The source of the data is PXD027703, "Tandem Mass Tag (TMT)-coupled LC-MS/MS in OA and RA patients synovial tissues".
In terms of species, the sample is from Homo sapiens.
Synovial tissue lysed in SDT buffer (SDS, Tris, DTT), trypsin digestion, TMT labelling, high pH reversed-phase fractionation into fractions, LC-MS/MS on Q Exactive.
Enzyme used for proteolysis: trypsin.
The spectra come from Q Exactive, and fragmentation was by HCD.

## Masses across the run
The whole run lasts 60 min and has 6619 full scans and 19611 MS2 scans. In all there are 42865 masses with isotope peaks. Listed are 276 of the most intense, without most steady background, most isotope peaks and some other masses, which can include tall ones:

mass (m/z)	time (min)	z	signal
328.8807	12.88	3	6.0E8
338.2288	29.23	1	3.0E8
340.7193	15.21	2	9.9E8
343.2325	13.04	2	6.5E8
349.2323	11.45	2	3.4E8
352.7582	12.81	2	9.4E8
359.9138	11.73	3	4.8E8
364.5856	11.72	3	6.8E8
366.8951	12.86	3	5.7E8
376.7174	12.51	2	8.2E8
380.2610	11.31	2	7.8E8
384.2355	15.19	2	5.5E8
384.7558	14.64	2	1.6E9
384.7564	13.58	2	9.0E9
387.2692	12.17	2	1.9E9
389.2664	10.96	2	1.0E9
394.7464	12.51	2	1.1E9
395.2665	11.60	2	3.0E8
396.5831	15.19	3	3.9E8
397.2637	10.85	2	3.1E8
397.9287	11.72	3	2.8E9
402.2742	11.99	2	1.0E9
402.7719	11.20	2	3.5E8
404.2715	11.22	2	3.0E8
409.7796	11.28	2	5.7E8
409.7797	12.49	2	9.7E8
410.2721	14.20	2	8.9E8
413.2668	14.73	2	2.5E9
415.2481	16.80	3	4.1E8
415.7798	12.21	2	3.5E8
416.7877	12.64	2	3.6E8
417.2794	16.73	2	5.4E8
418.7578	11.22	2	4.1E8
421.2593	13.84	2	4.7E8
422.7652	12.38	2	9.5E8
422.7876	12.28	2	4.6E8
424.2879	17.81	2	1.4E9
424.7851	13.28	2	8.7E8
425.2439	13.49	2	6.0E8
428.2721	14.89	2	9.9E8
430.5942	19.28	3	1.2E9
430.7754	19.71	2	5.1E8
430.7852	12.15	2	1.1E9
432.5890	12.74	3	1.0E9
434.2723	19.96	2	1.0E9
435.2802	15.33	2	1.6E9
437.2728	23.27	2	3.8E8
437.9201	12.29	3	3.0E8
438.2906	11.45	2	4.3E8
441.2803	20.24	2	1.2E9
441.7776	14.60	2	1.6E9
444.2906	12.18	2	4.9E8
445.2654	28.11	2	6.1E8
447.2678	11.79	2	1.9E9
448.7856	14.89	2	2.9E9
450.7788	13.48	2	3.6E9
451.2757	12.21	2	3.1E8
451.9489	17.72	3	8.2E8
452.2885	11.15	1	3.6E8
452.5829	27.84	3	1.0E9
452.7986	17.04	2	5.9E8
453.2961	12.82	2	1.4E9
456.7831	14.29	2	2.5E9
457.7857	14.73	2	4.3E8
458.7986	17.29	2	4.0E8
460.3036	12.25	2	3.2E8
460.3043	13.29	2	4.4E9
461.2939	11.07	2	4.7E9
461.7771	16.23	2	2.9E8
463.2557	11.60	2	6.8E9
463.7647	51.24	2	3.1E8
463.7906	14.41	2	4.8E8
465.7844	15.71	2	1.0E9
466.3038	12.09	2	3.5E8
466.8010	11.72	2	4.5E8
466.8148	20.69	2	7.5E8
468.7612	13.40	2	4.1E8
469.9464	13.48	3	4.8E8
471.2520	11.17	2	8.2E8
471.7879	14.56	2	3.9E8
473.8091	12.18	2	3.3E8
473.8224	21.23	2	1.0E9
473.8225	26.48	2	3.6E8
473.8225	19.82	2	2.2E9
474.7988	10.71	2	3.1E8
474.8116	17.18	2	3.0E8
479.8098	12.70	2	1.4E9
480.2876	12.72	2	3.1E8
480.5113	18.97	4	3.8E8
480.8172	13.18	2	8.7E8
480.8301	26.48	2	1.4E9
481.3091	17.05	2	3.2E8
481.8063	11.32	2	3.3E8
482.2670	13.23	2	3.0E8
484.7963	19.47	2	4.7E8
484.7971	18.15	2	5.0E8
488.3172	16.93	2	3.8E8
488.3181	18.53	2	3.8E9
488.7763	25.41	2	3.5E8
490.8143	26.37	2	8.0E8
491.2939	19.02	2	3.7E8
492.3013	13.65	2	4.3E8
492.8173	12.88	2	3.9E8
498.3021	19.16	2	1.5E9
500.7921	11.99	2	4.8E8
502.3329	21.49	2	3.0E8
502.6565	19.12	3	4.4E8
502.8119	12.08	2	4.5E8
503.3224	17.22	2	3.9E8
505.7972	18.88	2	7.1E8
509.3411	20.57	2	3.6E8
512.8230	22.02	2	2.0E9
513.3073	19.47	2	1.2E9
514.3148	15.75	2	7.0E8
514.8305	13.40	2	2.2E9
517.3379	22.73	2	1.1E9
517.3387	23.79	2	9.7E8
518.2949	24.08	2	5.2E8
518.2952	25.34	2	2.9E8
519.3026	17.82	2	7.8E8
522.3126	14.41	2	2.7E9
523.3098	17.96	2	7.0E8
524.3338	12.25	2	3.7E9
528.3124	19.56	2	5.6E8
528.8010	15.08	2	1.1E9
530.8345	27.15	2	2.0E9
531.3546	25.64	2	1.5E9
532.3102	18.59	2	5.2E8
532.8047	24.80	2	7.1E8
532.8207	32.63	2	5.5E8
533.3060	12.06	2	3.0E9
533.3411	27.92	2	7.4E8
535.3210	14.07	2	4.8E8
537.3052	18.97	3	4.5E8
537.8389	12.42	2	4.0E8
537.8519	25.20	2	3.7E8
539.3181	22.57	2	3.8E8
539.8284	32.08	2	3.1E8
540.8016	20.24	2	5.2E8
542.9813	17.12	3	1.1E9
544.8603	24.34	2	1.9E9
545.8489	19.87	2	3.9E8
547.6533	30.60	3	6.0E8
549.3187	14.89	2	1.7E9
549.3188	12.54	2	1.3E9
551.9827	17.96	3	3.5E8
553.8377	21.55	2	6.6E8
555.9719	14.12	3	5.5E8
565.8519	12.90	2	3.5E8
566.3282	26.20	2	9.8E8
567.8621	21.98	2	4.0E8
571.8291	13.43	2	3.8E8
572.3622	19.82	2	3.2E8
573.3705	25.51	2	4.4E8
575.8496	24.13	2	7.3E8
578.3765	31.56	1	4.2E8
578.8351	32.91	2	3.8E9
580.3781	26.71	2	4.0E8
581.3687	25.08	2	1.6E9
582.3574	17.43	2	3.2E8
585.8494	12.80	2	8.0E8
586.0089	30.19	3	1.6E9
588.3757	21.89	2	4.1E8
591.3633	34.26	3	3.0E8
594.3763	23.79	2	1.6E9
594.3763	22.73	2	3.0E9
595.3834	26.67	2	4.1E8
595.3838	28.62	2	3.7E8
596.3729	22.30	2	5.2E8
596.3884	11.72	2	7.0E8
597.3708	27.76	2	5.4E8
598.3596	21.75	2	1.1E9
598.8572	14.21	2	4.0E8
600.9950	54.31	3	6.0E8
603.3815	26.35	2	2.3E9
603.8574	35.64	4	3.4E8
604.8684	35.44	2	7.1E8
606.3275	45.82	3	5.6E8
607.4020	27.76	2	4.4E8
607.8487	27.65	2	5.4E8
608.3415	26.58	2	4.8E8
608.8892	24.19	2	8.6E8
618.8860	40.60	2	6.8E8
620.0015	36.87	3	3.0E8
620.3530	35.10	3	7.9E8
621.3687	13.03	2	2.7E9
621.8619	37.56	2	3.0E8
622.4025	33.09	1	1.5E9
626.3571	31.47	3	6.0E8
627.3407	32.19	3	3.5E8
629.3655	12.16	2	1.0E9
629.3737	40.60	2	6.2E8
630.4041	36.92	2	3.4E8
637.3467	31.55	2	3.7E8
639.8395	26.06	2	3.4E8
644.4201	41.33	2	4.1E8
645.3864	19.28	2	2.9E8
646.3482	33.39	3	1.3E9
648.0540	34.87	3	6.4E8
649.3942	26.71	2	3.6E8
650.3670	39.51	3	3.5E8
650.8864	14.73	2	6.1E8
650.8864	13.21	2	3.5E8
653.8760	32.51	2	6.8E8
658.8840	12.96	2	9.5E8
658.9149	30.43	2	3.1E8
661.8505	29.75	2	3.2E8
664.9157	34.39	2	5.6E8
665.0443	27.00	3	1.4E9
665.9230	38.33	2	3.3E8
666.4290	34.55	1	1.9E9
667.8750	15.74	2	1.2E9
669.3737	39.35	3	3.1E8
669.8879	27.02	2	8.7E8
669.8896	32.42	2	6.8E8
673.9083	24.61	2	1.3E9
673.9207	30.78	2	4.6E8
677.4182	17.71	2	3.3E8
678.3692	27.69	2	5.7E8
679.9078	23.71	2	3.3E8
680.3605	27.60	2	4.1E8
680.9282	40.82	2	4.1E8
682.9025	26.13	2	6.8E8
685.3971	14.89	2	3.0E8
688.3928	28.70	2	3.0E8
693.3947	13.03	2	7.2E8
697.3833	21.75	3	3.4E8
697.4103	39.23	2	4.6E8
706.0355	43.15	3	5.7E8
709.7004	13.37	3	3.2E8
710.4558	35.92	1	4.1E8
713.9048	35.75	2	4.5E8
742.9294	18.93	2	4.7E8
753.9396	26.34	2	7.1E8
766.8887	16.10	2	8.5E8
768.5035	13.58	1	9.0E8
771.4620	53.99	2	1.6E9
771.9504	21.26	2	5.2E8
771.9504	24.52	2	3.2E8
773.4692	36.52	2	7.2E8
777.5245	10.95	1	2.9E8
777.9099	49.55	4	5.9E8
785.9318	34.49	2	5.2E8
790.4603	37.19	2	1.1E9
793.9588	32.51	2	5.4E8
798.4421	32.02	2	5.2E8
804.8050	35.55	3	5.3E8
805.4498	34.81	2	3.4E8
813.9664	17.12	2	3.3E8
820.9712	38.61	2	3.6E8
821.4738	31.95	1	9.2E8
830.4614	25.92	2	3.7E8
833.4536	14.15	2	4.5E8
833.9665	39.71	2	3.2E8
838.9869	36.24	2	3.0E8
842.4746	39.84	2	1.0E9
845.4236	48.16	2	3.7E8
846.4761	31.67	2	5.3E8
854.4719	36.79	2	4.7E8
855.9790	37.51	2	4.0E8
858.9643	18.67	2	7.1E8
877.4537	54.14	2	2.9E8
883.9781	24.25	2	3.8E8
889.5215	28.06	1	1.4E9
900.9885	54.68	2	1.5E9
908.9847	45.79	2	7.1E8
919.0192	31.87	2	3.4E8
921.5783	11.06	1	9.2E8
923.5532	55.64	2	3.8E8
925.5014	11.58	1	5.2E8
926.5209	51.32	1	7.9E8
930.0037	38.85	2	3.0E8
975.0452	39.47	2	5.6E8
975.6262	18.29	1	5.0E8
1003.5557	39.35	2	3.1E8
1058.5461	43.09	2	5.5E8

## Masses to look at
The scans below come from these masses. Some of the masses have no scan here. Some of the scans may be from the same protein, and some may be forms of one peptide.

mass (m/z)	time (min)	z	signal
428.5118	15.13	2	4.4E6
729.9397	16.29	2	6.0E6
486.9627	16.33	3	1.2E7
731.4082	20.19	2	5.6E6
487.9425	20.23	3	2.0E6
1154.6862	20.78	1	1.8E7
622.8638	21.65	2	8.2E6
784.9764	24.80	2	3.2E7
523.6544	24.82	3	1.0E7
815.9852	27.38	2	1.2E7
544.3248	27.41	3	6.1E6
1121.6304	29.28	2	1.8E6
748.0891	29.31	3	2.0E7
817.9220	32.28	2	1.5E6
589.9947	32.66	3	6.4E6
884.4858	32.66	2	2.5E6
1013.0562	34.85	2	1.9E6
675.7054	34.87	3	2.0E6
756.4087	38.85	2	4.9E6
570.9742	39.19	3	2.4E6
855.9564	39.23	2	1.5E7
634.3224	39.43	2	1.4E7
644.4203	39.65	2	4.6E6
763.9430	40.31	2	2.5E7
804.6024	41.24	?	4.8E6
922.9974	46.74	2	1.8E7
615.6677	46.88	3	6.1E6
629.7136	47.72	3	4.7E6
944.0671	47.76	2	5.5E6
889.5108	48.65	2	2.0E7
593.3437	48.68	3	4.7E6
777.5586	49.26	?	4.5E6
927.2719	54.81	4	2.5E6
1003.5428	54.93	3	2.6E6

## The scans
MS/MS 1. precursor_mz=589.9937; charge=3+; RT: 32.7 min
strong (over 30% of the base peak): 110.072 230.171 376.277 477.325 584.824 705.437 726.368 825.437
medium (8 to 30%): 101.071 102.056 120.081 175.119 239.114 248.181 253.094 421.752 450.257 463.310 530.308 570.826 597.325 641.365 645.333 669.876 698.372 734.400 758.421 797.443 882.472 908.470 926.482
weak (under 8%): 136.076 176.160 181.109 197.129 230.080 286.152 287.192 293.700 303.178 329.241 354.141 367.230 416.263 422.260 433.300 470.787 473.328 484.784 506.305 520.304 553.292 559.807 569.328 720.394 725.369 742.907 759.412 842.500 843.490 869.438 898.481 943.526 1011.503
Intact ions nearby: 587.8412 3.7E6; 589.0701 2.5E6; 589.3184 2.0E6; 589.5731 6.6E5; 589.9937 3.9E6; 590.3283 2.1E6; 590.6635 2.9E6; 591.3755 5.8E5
Candidate: (+229.16)-GYFEVTHDITK(+229.16), almost certain, 99%
Source protein: Catalase (CAT, P04040)
Labelled peaks: [(376.277, "y1"), (477.325, "y2"), (705.437, "y4"), (842.500, "y5"), (421.752, "y5++"), (287.192, "b1"), (450.257, "b2"), (597.325, "b3"), (726.368, "b4"), (825.437, "b5"), (926.482, "b6"), (908.470, "b6-H2O"), (422.260, "a2"), (569.328, "a3"), (698.372, "a4"), (797.443, "a5"), (239.114, "int(TH)"), (253.094, "int(HD)"), (354.141, "int(THD)"), (102.056, "imm(E)"), (110.072, "imm(H)"), (120.081, "imm(F)"), (136.076, "imm(Y)"), (230.171, "intact tag")]

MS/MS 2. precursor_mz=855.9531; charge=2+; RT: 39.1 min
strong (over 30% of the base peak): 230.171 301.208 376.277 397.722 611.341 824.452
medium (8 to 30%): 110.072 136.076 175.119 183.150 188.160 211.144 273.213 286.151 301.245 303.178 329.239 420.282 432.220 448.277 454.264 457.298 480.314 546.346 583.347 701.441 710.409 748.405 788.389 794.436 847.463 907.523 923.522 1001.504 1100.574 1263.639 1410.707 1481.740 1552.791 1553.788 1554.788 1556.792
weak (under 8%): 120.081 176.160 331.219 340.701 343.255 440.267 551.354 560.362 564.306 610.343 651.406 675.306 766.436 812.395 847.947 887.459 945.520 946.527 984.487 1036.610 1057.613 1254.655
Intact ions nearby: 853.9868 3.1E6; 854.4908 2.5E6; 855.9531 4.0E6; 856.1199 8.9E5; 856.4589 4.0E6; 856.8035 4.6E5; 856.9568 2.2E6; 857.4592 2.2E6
Candidate: (+229.16)-AFYVNVLNEEQR, almost certain, 99%
Source protein: Catalase (CAT, P04040)
Labelled peaks: [(175.119, "y1"), (303.178, "y2"), (432.220, "y3"), (675.306, "y5"), (788.389, "y6"), (887.459, "y7"), (1001.504, "y8"), (1100.574, "y9"), (1263.639, "y10"), (1410.707, "y11"), (301.208, "b1"), (448.277, "b2"), (611.341, "b3"), (710.409, "b4"), (824.452, "b5"), (923.522, "b6"), (1036.610, "b7"), (286.151, "y2-NH3"), (273.213, "a1"), (420.282, "a2"), (583.347, "a3"), (120.081, "imm(F)"), (136.076, "imm(Y)"), (230.171, "intact tag")]

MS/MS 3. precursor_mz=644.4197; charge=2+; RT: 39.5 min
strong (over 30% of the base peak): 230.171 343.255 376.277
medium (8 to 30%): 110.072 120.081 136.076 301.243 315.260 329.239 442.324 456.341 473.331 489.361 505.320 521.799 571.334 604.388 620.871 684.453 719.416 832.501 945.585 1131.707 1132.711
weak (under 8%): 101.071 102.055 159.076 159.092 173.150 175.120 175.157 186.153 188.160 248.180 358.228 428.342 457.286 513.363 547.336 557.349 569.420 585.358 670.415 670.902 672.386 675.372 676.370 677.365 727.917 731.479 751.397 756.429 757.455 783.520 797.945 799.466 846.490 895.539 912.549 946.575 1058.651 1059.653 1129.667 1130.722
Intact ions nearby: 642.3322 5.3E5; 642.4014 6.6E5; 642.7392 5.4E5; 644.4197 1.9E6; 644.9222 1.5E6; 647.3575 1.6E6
Candidate: (+229.16)-LILDVEK(+229.16), almost certain, 99%
Source protein: Synaptic vesicle membrane protein VAT-1 homolog-like (VAT1L, Q9HCJ6)
Labelled peaks: [(376.277, "y1"), (505.320, "y2"), (604.388, "y3"), (719.416, "y4"), (832.501, "y5"), (945.585, "y6"), (343.255, "b1"), (456.341, "b2"), (569.420, "b3"), (684.453, "b4"), (783.520, "b5"), (315.260, "a1"), (428.342, "a2"), (102.055, "imm(E)"), (230.171, "intact tag")]

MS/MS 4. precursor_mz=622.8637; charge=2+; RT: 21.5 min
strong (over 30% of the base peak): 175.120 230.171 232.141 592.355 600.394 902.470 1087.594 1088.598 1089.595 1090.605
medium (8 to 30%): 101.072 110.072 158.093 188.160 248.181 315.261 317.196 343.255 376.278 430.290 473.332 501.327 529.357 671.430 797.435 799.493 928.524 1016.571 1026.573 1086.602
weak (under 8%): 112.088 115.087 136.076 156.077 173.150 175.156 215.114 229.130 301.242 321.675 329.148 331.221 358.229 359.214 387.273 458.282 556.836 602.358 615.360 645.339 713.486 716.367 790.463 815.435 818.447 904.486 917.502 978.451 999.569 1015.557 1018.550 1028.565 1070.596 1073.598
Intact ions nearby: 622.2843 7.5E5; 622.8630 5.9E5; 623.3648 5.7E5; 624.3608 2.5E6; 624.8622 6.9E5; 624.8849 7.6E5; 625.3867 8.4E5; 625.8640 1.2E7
Candidate: (+229.16)-LSVAAQEAAR, almost certain, 99%
Source protein: Plectin (PLEC, Q15149)
Labelled peaks: [(175.120, "y1"), (317.196, "y3"), (645.339, "y6"), (716.367, "y7"), (815.435, "y8"), (902.470, "y9"), (343.255, "b1"), (430.290, "b2"), (529.357, "b3"), (600.394, "b4"), (671.430, "b5"), (799.493, "b6"), (928.524, "b7"), (999.569, "b8"), (1070.596, "b9"), (158.093, "y1-NH3"), (229.130, "y2-NH3"), (797.435, "y8-H2O"), (315.261, "a1"), (329.148, "int(AQE)"), (101.072, "imm(Q)"), (112.088, "imm(R-NH3)"), (230.171, "intact tag")]

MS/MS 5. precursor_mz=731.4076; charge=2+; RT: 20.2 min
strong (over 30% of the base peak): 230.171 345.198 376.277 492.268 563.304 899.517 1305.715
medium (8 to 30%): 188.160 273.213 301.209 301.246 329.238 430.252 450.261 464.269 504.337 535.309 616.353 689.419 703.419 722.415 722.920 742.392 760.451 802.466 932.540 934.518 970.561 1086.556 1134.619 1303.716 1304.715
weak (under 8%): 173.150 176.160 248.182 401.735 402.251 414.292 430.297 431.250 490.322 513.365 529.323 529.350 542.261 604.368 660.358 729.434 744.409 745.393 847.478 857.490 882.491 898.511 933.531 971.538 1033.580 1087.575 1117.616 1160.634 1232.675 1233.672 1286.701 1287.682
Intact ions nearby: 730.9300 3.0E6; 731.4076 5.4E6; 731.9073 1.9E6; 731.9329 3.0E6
Candidate: (+229.16)-DFAPP(+15.99)GQQK(+229.16), highly likely, 90%
Source protein: Voltage-gated monoatomic cation channel TMEM109 (TMEM109, Q9BVC6)
Labelled peaks: [(376.277, "y1"), (504.337, "y2"), (689.419, "y4"), (802.466, "y5"), (401.735, "y5++"), (899.517, "y6"), (450.261, "y6++"), (970.561, "y7"), (1117.616, "y8"), (345.198, "b1"), (492.268, "b2"), (563.304, "b3"), (660.358, "b4"), (1086.556, "b8"), (882.491, "y6-NH3"), (464.269, "a2"), (535.309, "a3"), (722.415, "precursor-H2O++"), (230.171, "intact tag"), (722.920, "precursor-H2O++ iso1")]

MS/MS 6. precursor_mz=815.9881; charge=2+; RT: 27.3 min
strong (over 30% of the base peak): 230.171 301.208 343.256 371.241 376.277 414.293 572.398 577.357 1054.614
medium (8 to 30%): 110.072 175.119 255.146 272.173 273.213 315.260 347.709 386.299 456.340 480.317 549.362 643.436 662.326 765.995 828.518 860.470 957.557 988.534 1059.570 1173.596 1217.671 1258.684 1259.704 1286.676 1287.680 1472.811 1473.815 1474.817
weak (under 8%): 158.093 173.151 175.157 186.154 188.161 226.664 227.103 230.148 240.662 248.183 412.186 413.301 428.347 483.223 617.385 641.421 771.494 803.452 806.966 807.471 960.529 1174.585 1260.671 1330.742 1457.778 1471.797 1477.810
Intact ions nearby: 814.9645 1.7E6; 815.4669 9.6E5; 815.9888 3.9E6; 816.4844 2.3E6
Candidate: (+229.16)-ALYPEGQAPVK(+229.16), almost certain, 99%
Source protein: Transgelin-2 (TAGLN2, P37802)
Labelled peaks: [(376.277, "y1"), (572.398, "y3"), (643.436, "y4"), (771.494, "y5"), (828.518, "y6"), (957.557, "y7"), (1054.614, "y8"), (1217.671, "y9"), (301.208, "b1"), (414.293, "b2"), (577.357, "b3"), (803.452, "b5"), (860.470, "b6"), (988.534, "b7"), (1059.570, "b8"), (273.213, "a1"), (386.299, "a2"), (549.362, "a3"), (807.471, "precursor-NH3++"), (227.103, "int(PE)"), (412.186, "int(PEGQ)"), (483.223, "int(PEGQA)"), (230.171, "intact tag")]

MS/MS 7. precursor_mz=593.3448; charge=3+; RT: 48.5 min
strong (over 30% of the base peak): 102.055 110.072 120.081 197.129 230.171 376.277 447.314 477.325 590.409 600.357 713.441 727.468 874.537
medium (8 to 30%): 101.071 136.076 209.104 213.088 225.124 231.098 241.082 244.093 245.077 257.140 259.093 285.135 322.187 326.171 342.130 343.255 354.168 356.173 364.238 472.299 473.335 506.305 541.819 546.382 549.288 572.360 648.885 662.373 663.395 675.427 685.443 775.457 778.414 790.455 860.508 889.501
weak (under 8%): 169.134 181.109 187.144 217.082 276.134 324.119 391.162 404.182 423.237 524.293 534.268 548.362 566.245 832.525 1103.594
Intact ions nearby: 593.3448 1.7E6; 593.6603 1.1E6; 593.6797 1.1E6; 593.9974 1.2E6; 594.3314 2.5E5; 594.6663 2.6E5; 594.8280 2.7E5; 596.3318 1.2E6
Candidate: (+229.16)-LEQLFQDEVAK(+229.16), almost certain, 99%
Source protein: Plectin (PLEC, Q15149)
Labelled peaks: [(376.277, "y1"), (447.314, "y2"), (546.382, "y3"), (675.427, "y4"), (790.455, "y5"), (343.255, "b1"), (472.299, "b2"), (600.357, "b3"), (713.441, "b4"), (860.508, "b5"), (1103.594, "b7"), (524.293, "y7-H2O++"), (572.360, "a3"), (685.443, "a4"), (391.162, "int(FQD)"), (101.071, "imm(Q)"), (102.055, "imm(E)"), (120.081, "imm(F)"), (230.171, "intact tag")]

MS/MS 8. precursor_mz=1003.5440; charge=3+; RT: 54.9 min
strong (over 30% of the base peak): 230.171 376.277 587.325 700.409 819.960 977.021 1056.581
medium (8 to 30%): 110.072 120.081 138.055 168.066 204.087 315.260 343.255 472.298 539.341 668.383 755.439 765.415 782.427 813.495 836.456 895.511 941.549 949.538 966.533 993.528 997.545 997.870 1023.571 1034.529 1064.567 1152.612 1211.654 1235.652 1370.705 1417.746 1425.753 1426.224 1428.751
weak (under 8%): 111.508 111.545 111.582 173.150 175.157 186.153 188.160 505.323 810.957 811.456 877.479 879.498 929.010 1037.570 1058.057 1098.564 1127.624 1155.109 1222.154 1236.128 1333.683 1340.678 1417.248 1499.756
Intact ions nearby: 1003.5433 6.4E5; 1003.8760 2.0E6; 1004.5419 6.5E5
Candidate: (+229.16)-LEDLLQDAQDEK(+229.16)EQLNEYK(+229.16), almost certain, 99%
Source protein: Plectin (PLEC, Q15149)
Labelled peaks: [(376.277, "y1"), (539.341, "y2"), (668.383, "y3"), (782.427, "y4"), (895.511, "y5"), (1023.571, "y6"), (1152.612, "y7"), (755.439, "y8++"), (819.960, "y9++"), (877.479, "y10++"), (977.021, "y12++"), (1034.529, "y13++"), (1098.564, "y14++"), (1155.109, "y15++"), (1211.654, "y16++"), (1333.683, "y18++"), (343.255, "b1"), (472.298, "b2"), (587.325, "b3"), (700.409, "b4"), (813.495, "b5"), (941.549, "b6"), (1056.581, "b7"), (1127.624, "b8"), (1370.705, "b10"), (1499.756, "b11"), (929.010, "b12++"), (993.528, "b13++"), (1235.652, "b17++"), (810.957, "y9-H2O++"), (315.260, "a1"), (997.545, "precursor-H2O+++"), (997.870, "precursor-NH3+++"), (230.171, "intact tag"), (811.456, "y9-H2O++ iso1")]

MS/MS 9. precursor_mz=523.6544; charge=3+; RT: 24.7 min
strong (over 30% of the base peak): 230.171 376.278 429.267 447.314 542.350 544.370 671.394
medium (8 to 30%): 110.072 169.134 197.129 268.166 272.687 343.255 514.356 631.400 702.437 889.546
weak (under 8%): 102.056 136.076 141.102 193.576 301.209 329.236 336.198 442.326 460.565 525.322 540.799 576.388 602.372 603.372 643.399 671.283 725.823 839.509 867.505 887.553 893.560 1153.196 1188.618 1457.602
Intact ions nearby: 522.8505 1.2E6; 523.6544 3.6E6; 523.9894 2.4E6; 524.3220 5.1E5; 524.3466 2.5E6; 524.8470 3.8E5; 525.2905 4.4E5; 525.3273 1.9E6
Candidate: (+229.16)-AQLEPVASPAK(+229.16), almost certain, 99%
Source protein: Plectin (PLEC, Q15149)
Labelled peaks: [(376.278, "y1"), (447.314, "y2"), (544.370, "y3"), (272.687, "y3++"), (631.400, "y4"), (702.437, "y5"), (301.209, "b1"), (429.267, "b2"), (542.350, "b3"), (671.394, "b4"), (525.322, "b3-NH3"), (514.356, "a3"), (643.399, "a4"), (169.134, "int(PV-CO)"), (197.129, "int(PV)"), (268.166, "int(PVA)"), (102.056, "imm(E)"), (230.171, "intact tag")]

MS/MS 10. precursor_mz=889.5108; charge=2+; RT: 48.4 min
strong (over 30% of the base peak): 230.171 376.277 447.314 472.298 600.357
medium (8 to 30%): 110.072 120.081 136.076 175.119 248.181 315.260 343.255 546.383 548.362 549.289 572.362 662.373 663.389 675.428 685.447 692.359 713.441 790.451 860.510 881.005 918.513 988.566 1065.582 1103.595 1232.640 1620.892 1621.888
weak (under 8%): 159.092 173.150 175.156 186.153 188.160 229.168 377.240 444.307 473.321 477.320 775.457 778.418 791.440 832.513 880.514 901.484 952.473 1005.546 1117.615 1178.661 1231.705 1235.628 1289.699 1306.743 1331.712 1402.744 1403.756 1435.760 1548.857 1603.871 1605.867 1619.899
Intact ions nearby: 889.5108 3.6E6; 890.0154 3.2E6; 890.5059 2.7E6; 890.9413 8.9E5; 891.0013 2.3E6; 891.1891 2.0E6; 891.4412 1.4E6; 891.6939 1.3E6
Same neutral mass as scan 7, at another charge and at about the same time. Shared peaks include scan 7's b4, b5, b7, y1, y2, y3, y4 and y5.
Candidate: (+229.16)-LEQLFQDEVAK(+229.16), almost certain, 99%
Source protein: Plectin (PLEC, Q15149)
Labelled peaks: [(376.277, "y1"), (447.314, "y2"), (546.383, "y3"), (675.428, "y4"), (790.451, "y5"), (918.513, "y6"), (1065.582, "y7"), (1178.661, "y8"), (1435.760, "y10"), (343.255, "b1"), (472.298, "b2"), (600.357, "b3"), (713.441, "b4"), (860.510, "b5"), (988.566, "b6"), (1103.595, "b7"), (1232.640, "b8"), (1331.712, "b9"), (1402.744, "b10"), (901.484, "y6-NH3"), (1289.699, "y9-NH3"), (315.260, "a1"), (444.307, "a2"), (572.362, "a3"), (685.447, "a4"), (832.513, "a5"), (880.514, "precursor-H2O++"), (881.005, "precursor-NH3++"), (120.081, "imm(F)"), (230.171, "intact tag"), (1403.756, "b10 iso1")]

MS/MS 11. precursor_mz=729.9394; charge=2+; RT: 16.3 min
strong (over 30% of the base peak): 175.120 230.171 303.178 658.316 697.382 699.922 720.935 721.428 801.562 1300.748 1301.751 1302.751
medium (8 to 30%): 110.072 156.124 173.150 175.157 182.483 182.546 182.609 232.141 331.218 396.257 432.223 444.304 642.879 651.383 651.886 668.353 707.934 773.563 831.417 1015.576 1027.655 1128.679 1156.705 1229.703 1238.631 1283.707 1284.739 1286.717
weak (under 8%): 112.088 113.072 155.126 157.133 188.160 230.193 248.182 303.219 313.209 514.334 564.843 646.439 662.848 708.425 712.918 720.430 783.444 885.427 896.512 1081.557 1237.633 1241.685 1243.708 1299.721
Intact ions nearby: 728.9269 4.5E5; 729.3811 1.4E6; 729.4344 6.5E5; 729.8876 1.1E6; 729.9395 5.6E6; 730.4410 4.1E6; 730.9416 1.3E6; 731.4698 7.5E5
Candidate: (+229.16)-TLK(+229.16)PEEQR, almost certain, 99%
Source protein: Plectin (PLEC, Q15149)
Labelled peaks: [(175.120, "y1"), (303.178, "y2"), (432.223, "y3"), (658.316, "y5"), (1015.576, "y6"), (1128.679, "y7"), (564.843, "y7++"), (331.218, "b1"), (444.304, "b2"), (801.562, "b3"), (1027.655, "b5"), (514.334, "b5++"), (1156.705, "b6"), (1284.739, "b7"), (642.879, "b7++"), (303.219, "a1"), (773.563, "a3"), (720.935, "precursor-H2O++"), (721.428, "precursor-NH3++"), (112.088, "imm(R-NH3)"), (230.171, "intact tag")]

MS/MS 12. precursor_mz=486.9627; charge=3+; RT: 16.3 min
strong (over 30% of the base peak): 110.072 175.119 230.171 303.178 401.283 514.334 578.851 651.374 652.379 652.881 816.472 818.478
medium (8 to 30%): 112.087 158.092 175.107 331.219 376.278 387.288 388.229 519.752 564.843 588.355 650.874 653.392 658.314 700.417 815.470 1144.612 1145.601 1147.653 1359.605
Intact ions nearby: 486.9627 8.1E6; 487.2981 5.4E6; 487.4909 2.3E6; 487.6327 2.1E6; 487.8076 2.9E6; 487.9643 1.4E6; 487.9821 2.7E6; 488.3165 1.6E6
Same neutral mass as scan 11, at another charge and at about the same time. Shared peaks include scan 11's b1, b5++, y1, y2, y5 and y7++.
Candidate: (+229.16)-TLK(+229.16)PEEQR, almost certain, 98%
Source protein: Plectin (PLEC, Q15149)
Labelled peaks: [(175.119, "y1"), (303.178, "y2"), (658.314, "y5"), (564.843, "y7++"), (331.219, "b1"), (401.283, "b3++"), (514.334, "b5++"), (578.851, "b6++"), (158.092, "y1-NH3"), (112.087, "imm(R-NH3)"), (230.171, "intact tag")]

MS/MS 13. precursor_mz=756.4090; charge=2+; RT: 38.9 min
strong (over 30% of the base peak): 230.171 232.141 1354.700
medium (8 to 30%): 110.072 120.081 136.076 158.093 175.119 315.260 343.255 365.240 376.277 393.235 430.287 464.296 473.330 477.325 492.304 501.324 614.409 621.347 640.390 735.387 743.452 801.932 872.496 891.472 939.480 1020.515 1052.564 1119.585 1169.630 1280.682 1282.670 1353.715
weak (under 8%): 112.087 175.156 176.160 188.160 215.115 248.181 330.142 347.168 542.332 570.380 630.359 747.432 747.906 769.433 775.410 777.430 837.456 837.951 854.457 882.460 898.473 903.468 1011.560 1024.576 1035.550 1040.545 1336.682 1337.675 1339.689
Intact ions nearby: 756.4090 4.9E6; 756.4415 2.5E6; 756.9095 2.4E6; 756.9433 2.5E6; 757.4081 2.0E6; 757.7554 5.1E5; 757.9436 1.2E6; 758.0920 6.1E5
Candidate: (+229.16)-YVENFGLIDGR, almost certain, 99%
Source protein: Signal peptidase complex subunit 2 (SPCS2, Q15005)
Labelled peaks: [(175.119, "y1"), (232.141, "y2"), (347.168, "y3"), (630.359, "y6"), (777.430, "y7"), (891.472, "y8"), (1020.515, "y9"), (1119.585, "y10"), (393.235, "b1"), (492.304, "b2"), (621.347, "b3"), (735.387, "b4"), (882.460, "b5"), (939.480, "b6"), (1052.564, "b7"), (1280.682, "b9"), (158.093, "y1-NH3"), (215.115, "y2-NH3"), (330.142, "y3-NH3"), (365.240, "a1"), (1024.576, "a7"), (112.087, "imm(R-NH3)"), (120.081, "imm(F)"), (136.076, "imm(Y)"), (230.171, "intact tag")]

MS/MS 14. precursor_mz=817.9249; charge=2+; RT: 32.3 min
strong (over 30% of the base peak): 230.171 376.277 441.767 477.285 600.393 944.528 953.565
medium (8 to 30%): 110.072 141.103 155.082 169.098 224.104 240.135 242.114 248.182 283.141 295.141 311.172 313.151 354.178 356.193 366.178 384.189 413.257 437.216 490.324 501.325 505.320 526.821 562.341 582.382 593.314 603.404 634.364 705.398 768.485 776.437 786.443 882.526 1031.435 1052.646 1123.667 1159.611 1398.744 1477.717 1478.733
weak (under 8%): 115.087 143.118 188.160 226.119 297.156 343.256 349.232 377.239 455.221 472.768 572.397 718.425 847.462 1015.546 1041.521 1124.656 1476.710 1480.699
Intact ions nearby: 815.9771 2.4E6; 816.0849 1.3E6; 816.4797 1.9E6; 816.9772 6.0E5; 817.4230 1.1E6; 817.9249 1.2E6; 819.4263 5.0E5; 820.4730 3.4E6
Candidate: (+229.16)-FTDYC(+57.02)DLNK(+229.16) at M+1, highly likely, 85%; other, less likely, 15%
Source protein: SPARC-related modular calcium-binding protein 1 (SMOC1, Q9H4F8)
Labelled peaks: [(376.277, "y1"), (490.324, "y2"), (603.404, "y3"), (718.425, "y4"), (1041.521, "y6"), (377.239, "b1"), (593.314, "b3"), (1031.435, "b6"), (230.171, "intact tag")]

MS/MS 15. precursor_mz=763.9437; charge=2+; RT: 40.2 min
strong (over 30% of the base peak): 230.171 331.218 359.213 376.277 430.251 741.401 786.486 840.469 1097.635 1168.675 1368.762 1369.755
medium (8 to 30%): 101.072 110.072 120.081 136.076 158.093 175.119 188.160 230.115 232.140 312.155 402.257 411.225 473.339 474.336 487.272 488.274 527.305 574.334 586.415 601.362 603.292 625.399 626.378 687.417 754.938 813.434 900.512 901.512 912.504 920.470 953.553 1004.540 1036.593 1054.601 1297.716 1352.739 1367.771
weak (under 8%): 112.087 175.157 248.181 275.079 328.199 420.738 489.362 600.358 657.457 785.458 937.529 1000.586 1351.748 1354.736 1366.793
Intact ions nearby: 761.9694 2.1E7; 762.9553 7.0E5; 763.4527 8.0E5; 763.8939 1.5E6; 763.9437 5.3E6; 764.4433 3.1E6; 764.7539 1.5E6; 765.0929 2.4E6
Candidate: (+229.16)-EAPVDVLTQIGR, almost certain, 99%
Source protein: Voltage-gated monoatomic cation channel TMEM109 (TMEM109, Q9BVC6)
Labelled peaks: [(175.119, "y1"), (232.140, "y2"), (574.334, "y5"), (687.417, "y6"), (786.486, "y7"), (901.512, "y8"), (1000.586, "y9"), (1097.635, "y10"), (1168.675, "y11"), (359.213, "b1"), (430.251, "b2"), (527.305, "b3"), (626.378, "b4"), (741.401, "b5"), (840.469, "b6"), (953.553, "b7"), (1054.601, "b8"), (158.093, "y1-NH3"), (328.199, "y3-NH3"), (1036.593, "b8-H2O"), (331.218, "a1"), (402.257, "a2"), (754.938, "precursor-H2O++"), (230.115, "int(TQ)"), (312.155, "int(PVD)"), (411.225, "int(PVDV)"), (101.072, "imm(Q)"), (112.087, "imm(R-NH3)"), (230.171, "intact tag")]

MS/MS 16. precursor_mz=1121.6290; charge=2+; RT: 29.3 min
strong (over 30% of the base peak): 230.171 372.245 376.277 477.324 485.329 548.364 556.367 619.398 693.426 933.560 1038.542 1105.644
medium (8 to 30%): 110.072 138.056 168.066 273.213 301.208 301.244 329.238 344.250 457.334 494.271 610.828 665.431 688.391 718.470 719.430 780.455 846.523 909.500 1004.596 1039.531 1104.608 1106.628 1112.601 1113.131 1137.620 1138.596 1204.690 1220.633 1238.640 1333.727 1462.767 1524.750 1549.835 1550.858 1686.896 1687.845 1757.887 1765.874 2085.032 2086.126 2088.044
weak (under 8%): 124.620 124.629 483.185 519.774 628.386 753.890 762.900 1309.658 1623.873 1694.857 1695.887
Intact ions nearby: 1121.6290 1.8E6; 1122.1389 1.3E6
Candidate: (+229.16)-AALAHSEEVTASQVAATK(+229.16), almost certain, 99%
Source protein: Plectin (PLEC, Q15149)
Labelled peaks: [(376.277, "y1"), (477.324, "y2"), (548.364, "y3"), (619.398, "y4"), (718.470, "y5"), (846.523, "y6"), (933.560, "y7"), (1004.596, "y8"), (1105.644, "y9"), (1549.835, "y13"), (1686.896, "y14"), (301.208, "b1"), (372.245, "b2"), (485.329, "b3"), (556.367, "b4"), (693.426, "b5"), (780.455, "b6"), (909.500, "b7"), (1038.542, "b8"), (1137.620, "b9"), (762.900, "b13++"), (1623.873, "b14"), (1220.633, "b10-H2O"), (610.828, "b10-H2O++"), (753.890, "b13-H2O++"), (273.213, "a1"), (344.250, "a2"), (457.334, "a3"), (665.431, "a5"), (1113.131, "precursor-NH3++"), (483.185, "int(HSEE)"), (110.072, "imm(H)"), (230.171, "intact tag")]

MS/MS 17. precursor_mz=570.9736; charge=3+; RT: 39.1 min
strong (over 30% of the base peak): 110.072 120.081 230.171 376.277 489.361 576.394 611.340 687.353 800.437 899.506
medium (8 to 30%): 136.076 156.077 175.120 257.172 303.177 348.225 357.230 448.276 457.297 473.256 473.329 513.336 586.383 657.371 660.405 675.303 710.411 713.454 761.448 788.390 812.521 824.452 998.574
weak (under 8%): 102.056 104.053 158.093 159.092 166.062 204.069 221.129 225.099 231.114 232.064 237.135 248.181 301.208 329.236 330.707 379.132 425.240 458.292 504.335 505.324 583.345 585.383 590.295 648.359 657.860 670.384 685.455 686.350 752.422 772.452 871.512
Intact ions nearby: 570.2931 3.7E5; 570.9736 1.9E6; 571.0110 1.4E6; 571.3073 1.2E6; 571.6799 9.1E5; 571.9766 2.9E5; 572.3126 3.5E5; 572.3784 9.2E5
Same neutral mass as scan 2, at another charge and at about the same time. Shared peaks include that scan's b2, b3, b4, b5, y1, y2, y5 and y6.
Candidate: (+229.16)-AFYVNVLNEEQR, almost certain, 99%
Source protein: Catalase (CAT, P04040)
Labelled peaks: [(175.120, "y1"), (303.177, "y2"), (675.303, "y5"), (788.390, "y6"), (301.208, "b1"), (448.276, "b2"), (611.340, "b3"), (710.411, "b4"), (824.452, "b5"), (158.093, "y1-NH3"), (583.345, "a3"), (102.056, "imm(E)"), (120.081, "imm(F)"), (136.076, "imm(Y)"), (230.171, "intact tag")]

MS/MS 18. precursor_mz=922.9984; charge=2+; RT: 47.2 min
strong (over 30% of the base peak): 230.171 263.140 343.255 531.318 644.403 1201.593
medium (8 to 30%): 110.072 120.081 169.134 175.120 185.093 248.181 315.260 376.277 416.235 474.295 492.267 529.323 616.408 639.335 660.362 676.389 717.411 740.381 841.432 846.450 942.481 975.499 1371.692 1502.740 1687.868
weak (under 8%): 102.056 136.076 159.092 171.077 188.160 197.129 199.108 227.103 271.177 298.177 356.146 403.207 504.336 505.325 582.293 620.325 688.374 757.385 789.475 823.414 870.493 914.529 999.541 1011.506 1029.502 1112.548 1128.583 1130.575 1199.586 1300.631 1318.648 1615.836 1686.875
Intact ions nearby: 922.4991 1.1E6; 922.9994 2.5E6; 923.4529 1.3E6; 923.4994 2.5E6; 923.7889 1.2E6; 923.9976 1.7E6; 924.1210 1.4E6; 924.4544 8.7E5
Candidate: (+229.16)-IMGIPEEEQMGLLR, almost certain, 99%
Source protein: Myosin-9 (MYH9, P35579)
Labelled peaks: [(175.120, "y1"), (717.411, "y6"), (846.450, "y7"), (975.499, "y8"), (1201.593, "y10"), (1371.692, "y12"), (1502.740, "y13"), (343.255, "b1"), (474.295, "b2"), (531.318, "b3"), (644.403, "b4"), (870.493, "b6"), (999.541, "b7"), (1128.583, "b8"), (271.177, "y2-NH3"), (315.260, "a1"), (616.408, "a4"), (356.146, "int(PEE)"), (102.056, "imm(E)"), (230.171, "intact tag")]

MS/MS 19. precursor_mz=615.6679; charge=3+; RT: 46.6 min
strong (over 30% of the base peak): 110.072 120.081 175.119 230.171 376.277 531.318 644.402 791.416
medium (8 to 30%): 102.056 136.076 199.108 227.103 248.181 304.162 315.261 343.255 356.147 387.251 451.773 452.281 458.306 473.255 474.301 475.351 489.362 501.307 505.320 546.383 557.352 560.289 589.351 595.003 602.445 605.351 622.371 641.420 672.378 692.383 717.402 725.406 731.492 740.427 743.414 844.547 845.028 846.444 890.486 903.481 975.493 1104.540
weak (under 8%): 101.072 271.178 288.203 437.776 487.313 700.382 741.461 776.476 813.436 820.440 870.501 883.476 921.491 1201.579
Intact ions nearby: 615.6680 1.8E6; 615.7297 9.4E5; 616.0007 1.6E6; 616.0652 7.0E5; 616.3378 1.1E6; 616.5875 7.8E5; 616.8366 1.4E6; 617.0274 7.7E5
The same neutral mass as scan 18, in a different charge state. Shared peaks include scan 18's b3, b4, b6, y1, y6, y7, y8 and y10.
Candidate: (+229.16)-IMGIPEEEQMGLLR, almost certain, 99%
Source protein: Myosin-9 (MYH9, P35579)
Labelled peaks: [(175.119, "y1"), (288.203, "y2"), (458.306, "y4"), (589.351, "y5"), (717.402, "y6"), (846.444, "y7"), (975.493, "y8"), (1104.540, "y9"), (1201.579, "y10"), (343.255, "b1"), (474.301, "b2"), (531.318, "b3"), (644.402, "b4"), (741.461, "b5"), (870.501, "b6"), (271.178, "y2-NH3"), (700.382, "y6-NH3"), (315.261, "a1"), (356.147, "int(PEE)"), (101.072, "imm(Q)"), (102.056, "imm(E)"), (230.171, "intact tag")]

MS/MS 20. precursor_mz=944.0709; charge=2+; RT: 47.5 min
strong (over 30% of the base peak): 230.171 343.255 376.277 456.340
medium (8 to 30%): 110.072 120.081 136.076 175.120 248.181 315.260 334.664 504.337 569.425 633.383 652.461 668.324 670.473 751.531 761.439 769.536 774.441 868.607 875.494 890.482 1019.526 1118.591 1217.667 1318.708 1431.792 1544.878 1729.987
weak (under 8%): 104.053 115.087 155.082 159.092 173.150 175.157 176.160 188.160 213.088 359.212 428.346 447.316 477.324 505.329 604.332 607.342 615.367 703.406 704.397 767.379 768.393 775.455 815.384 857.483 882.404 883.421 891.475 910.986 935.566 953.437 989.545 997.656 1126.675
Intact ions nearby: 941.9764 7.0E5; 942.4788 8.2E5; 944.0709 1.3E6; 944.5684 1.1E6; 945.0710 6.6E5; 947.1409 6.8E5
Candidate: (+229.16)-IIITVVEEQEQK(+229.16), almost certain, 99%
Source protein: Plectin (PLEC, Q15149)
Labelled peaks: [(376.277, "y1"), (504.337, "y2"), (633.383, "y3"), (761.439, "y4"), (890.482, "y5"), (1019.526, "y6"), (1118.591, "y7"), (1217.667, "y8"), (1318.708, "y9"), (1431.792, "y10"), (1544.878, "y11"), (343.255, "b1"), (456.340, "b2"), (569.425, "b3"), (670.473, "b4"), (769.536, "b5"), (868.607, "b6"), (997.656, "b7"), (615.367, "y3-H2O"), (652.461, "b4-H2O"), (751.531, "b5-H2O"), (315.260, "a1"), (428.346, "a2"), (230.171, "intact tag")]

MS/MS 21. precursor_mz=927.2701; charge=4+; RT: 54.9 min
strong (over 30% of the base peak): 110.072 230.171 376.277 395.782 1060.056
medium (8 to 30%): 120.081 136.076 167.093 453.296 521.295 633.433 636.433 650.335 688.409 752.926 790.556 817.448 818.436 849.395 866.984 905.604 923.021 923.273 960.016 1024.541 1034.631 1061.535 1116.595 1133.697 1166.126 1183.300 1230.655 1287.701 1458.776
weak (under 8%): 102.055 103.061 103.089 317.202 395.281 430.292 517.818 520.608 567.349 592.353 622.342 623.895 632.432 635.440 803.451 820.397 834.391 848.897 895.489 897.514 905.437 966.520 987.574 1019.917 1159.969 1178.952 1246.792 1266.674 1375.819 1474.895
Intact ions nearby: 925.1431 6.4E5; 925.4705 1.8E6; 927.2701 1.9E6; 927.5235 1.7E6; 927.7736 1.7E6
Candidate: (+229.16)-SGFEPASLK(+229.16)EEVGEEAIVELVEN(+0.98)GK(+229.16)K(+229.16), almost certain, 99%
Source protein: Myosin-9 (MYH9, P35579)
Labelled peaks: [(376.277, "y1"), (790.556, "y3"), (395.782, "y3++"), (453.296, "y4++"), (1034.631, "y5"), (517.818, "y5++"), (1133.697, "y6"), (567.349, "y6++"), (1246.792, "y7"), (623.895, "y7++"), (1474.895, "y9"), (987.574, "y14++"), (317.202, "b1"), (521.295, "b3"), (650.335, "b4"), (818.436, "b6"), (1375.819, "b9"), (688.409, "b9++"), (752.926, "b10++"), (817.448, "b11++"), (866.984, "b12++"), (895.489, "b13++"), (960.016, "b14++"), (1024.541, "b15++"), (1060.056, "b16++"), (1116.595, "b17++"), (1166.126, "b18++"), (1230.655, "b19++"), (1458.776, "b23++"), (622.342, "a4"), (923.021, "precursor-NH3++++"), (102.055, "imm(E)"), (120.081, "imm(F)"), (230.171, "intact tag"), (923.273, "precursor-NH3++++ iso1")]

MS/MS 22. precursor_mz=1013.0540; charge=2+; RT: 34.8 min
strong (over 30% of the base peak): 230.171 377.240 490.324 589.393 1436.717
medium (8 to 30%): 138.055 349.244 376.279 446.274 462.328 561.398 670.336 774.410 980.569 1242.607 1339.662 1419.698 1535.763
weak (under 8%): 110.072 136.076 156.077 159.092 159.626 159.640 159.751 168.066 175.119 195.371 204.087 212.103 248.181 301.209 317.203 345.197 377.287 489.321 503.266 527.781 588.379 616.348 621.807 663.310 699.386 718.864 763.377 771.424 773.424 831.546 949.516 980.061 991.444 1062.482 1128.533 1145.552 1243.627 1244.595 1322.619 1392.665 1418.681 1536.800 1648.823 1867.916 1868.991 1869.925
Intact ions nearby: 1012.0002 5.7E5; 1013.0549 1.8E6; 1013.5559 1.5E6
Candidate: (+229.16)-FLVPPPNQEAQEAVTR, almost certain, 99%
Source protein: Plectin (PLEC, Q15149)
Labelled peaks: [(175.119, "y1"), (446.274, "y4"), (774.410, "y7"), (1145.552, "y10"), (1242.607, "y11"), (621.807, "y11++"), (1339.662, "y12"), (670.336, "y12++"), (1436.717, "y13"), (718.864, "y13++"), (377.240, "b1"), (490.324, "b2"), (589.393, "b3"), (1128.533, "y10-NH3"), (1419.698, "y13-NH3"), (349.244, "a1"), (462.328, "a2"), (561.398, "a3"), (212.103, "int(PN)"), (663.310, "int(PPPNQE)"), (230.171, "intact tag")]

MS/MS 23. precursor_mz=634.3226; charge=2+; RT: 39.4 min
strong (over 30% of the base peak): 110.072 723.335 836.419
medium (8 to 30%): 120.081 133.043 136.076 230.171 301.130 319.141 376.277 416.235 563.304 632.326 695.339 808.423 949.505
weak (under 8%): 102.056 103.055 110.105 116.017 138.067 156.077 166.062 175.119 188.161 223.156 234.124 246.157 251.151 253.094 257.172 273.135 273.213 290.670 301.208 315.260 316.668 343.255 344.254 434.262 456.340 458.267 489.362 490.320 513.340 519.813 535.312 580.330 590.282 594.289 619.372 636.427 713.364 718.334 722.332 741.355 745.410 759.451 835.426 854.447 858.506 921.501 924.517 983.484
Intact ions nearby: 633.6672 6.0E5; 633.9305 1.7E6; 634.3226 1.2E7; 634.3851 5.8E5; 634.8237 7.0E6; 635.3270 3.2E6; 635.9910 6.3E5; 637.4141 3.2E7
Candidate: (+229.16)-ADFC(+57.02)IIHY, highly likely, 95%
Source protein: Myosin-9 (MYH9, P35579) (or a close relative)
Labelled peaks: [(319.141, "y2"), (301.208, "b1"), (416.235, "b2"), (563.304, "b3"), (723.335, "b4"), (836.419, "b5"), (949.505, "b6"), (301.130, "y2-H2O"), (273.213, "a1"), (535.312, "a3"), (695.339, "a4"), (808.423, "a5"), (223.156, "int(IH-CO)"), (251.151, "int(IH)"), (110.072, "imm(H)"), (120.081, "imm(F)"), (133.043, "imm(C(cam))"), (136.076, "imm(Y)"), (230.171, "intact tag")]

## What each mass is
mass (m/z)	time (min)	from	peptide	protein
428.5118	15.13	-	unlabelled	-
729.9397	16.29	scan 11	(+229.16)-TLK(+229.16)PEEQR	PLEC
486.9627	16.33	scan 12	(+229.16)-TLK(+229.16)PEEQR	PLEC
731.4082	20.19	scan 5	(+229.16)-DFAPP(+15.99)GQQK(+229.16)	TMEM109
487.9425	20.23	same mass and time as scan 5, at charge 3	(+229.16)-DFAPP(+15.99)GQQK(+229.16)	TMEM109
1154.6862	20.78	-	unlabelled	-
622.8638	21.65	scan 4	(+229.16)-LSVAAQEAAR	PLEC
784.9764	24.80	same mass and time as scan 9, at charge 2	(+229.16)-AQLEPVASPAK(+229.16)	PLEC
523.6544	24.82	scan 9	(+229.16)-AQLEPVASPAK(+229.16)	PLEC
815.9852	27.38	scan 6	(+229.16)-ALYPEGQAPVK(+229.16)	TAGLN2
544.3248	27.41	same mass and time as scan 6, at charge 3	(+229.16)-ALYPEGQAPVK(+229.16)	TAGLN2
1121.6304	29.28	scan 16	(+229.16)-AALAHSEEVTASQVAATK(+229.16)	PLEC
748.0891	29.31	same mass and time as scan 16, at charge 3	(+229.16)-AALAHSEEVTASQVAATK(+229.16)	PLEC
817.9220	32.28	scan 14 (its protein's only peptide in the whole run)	(+229.16)-FTDYC(+57.02)DLNK(+229.16) at M+1	SMOC1 (rests on one peptide)
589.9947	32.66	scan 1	(+229.16)-GYFEVTHDITK(+229.16)	CAT
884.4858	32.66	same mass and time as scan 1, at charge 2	(+229.16)-GYFEVTHDITK(+229.16)	CAT
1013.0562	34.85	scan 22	(+229.16)-FLVPPPNQEAQEAVTR	PLEC
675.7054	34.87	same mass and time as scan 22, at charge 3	(+229.16)-FLVPPPNQEAQEAVTR	PLEC
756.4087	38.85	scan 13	(+229.16)-YVENFGLIDGR	SPCS2
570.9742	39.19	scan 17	(+229.16)-AFYVNVLNEEQR	CAT
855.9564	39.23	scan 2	(+229.16)-AFYVNVLNEEQR	CAT
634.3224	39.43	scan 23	(+229.16)-ADFC(+57.02)IIHY	MYH9 (or a close relative)
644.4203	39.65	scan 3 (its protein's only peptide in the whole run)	(+229.16)-LILDVEK(+229.16)	VAT1L (rests on one peptide)
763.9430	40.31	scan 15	(+229.16)-EAPVDVLTQIGR	TMEM109
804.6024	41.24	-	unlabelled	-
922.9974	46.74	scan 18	(+229.16)-IMGIPEEEQMGLLR	MYH9
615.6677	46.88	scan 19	(+229.16)-IMGIPEEEQMGLLR	MYH9
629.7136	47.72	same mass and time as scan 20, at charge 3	(+229.16)-IIITVVEEQEQK(+229.16)	PLEC
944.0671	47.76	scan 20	(+229.16)-IIITVVEEQEQK(+229.16)	PLEC
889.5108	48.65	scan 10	(+229.16)-LEQLFQDEVAK(+229.16)	PLEC
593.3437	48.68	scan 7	(+229.16)-LEQLFQDEVAK(+229.16)	PLEC
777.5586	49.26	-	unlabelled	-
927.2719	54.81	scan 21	(+229.16)-SGFEPASLK(+229.16)EEVGEEAIVELVEN(+0.98)GK(+229.16)K(+229.16)	MYH9
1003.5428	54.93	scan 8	(+229.16)-LEDLLQDAQDEK(+229.16)EQLNEYK(+229.16)	PLEC

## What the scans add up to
- Scans 1, 2 and 17: 2 peptides of Catalase (CAT, P04040). These scans cover residues 83-93 and 445-456 of its 527 residues.
- Scans 4, 7, 8, 9, 10, 11, 12, 16, 20 and 22: 8 peptides of Plectin (PLEC, Q15149). These scans cover residues 897-915, 993-1008, 1053-1060, 1428-1438, 2420-2429, 2653-2663, 2744-2761 and 3095-3106 of its 4684 residues.
- Scans 5 and 15: 2 peptides of Voltage-gated monoatomic cation channel TMEM109 (TMEM109, Q9BVC6). These scans cover residues 38-46 and 48-59 of its 243 residues.
- Scans 18, 19, 21 and 23: 3 peptides of Myosin-9 (MYH9, P35579). These scans cover residues 39-64, 328-341 and 566-573 of its 1960 residues. 1 of the peptides could also come from a close relative.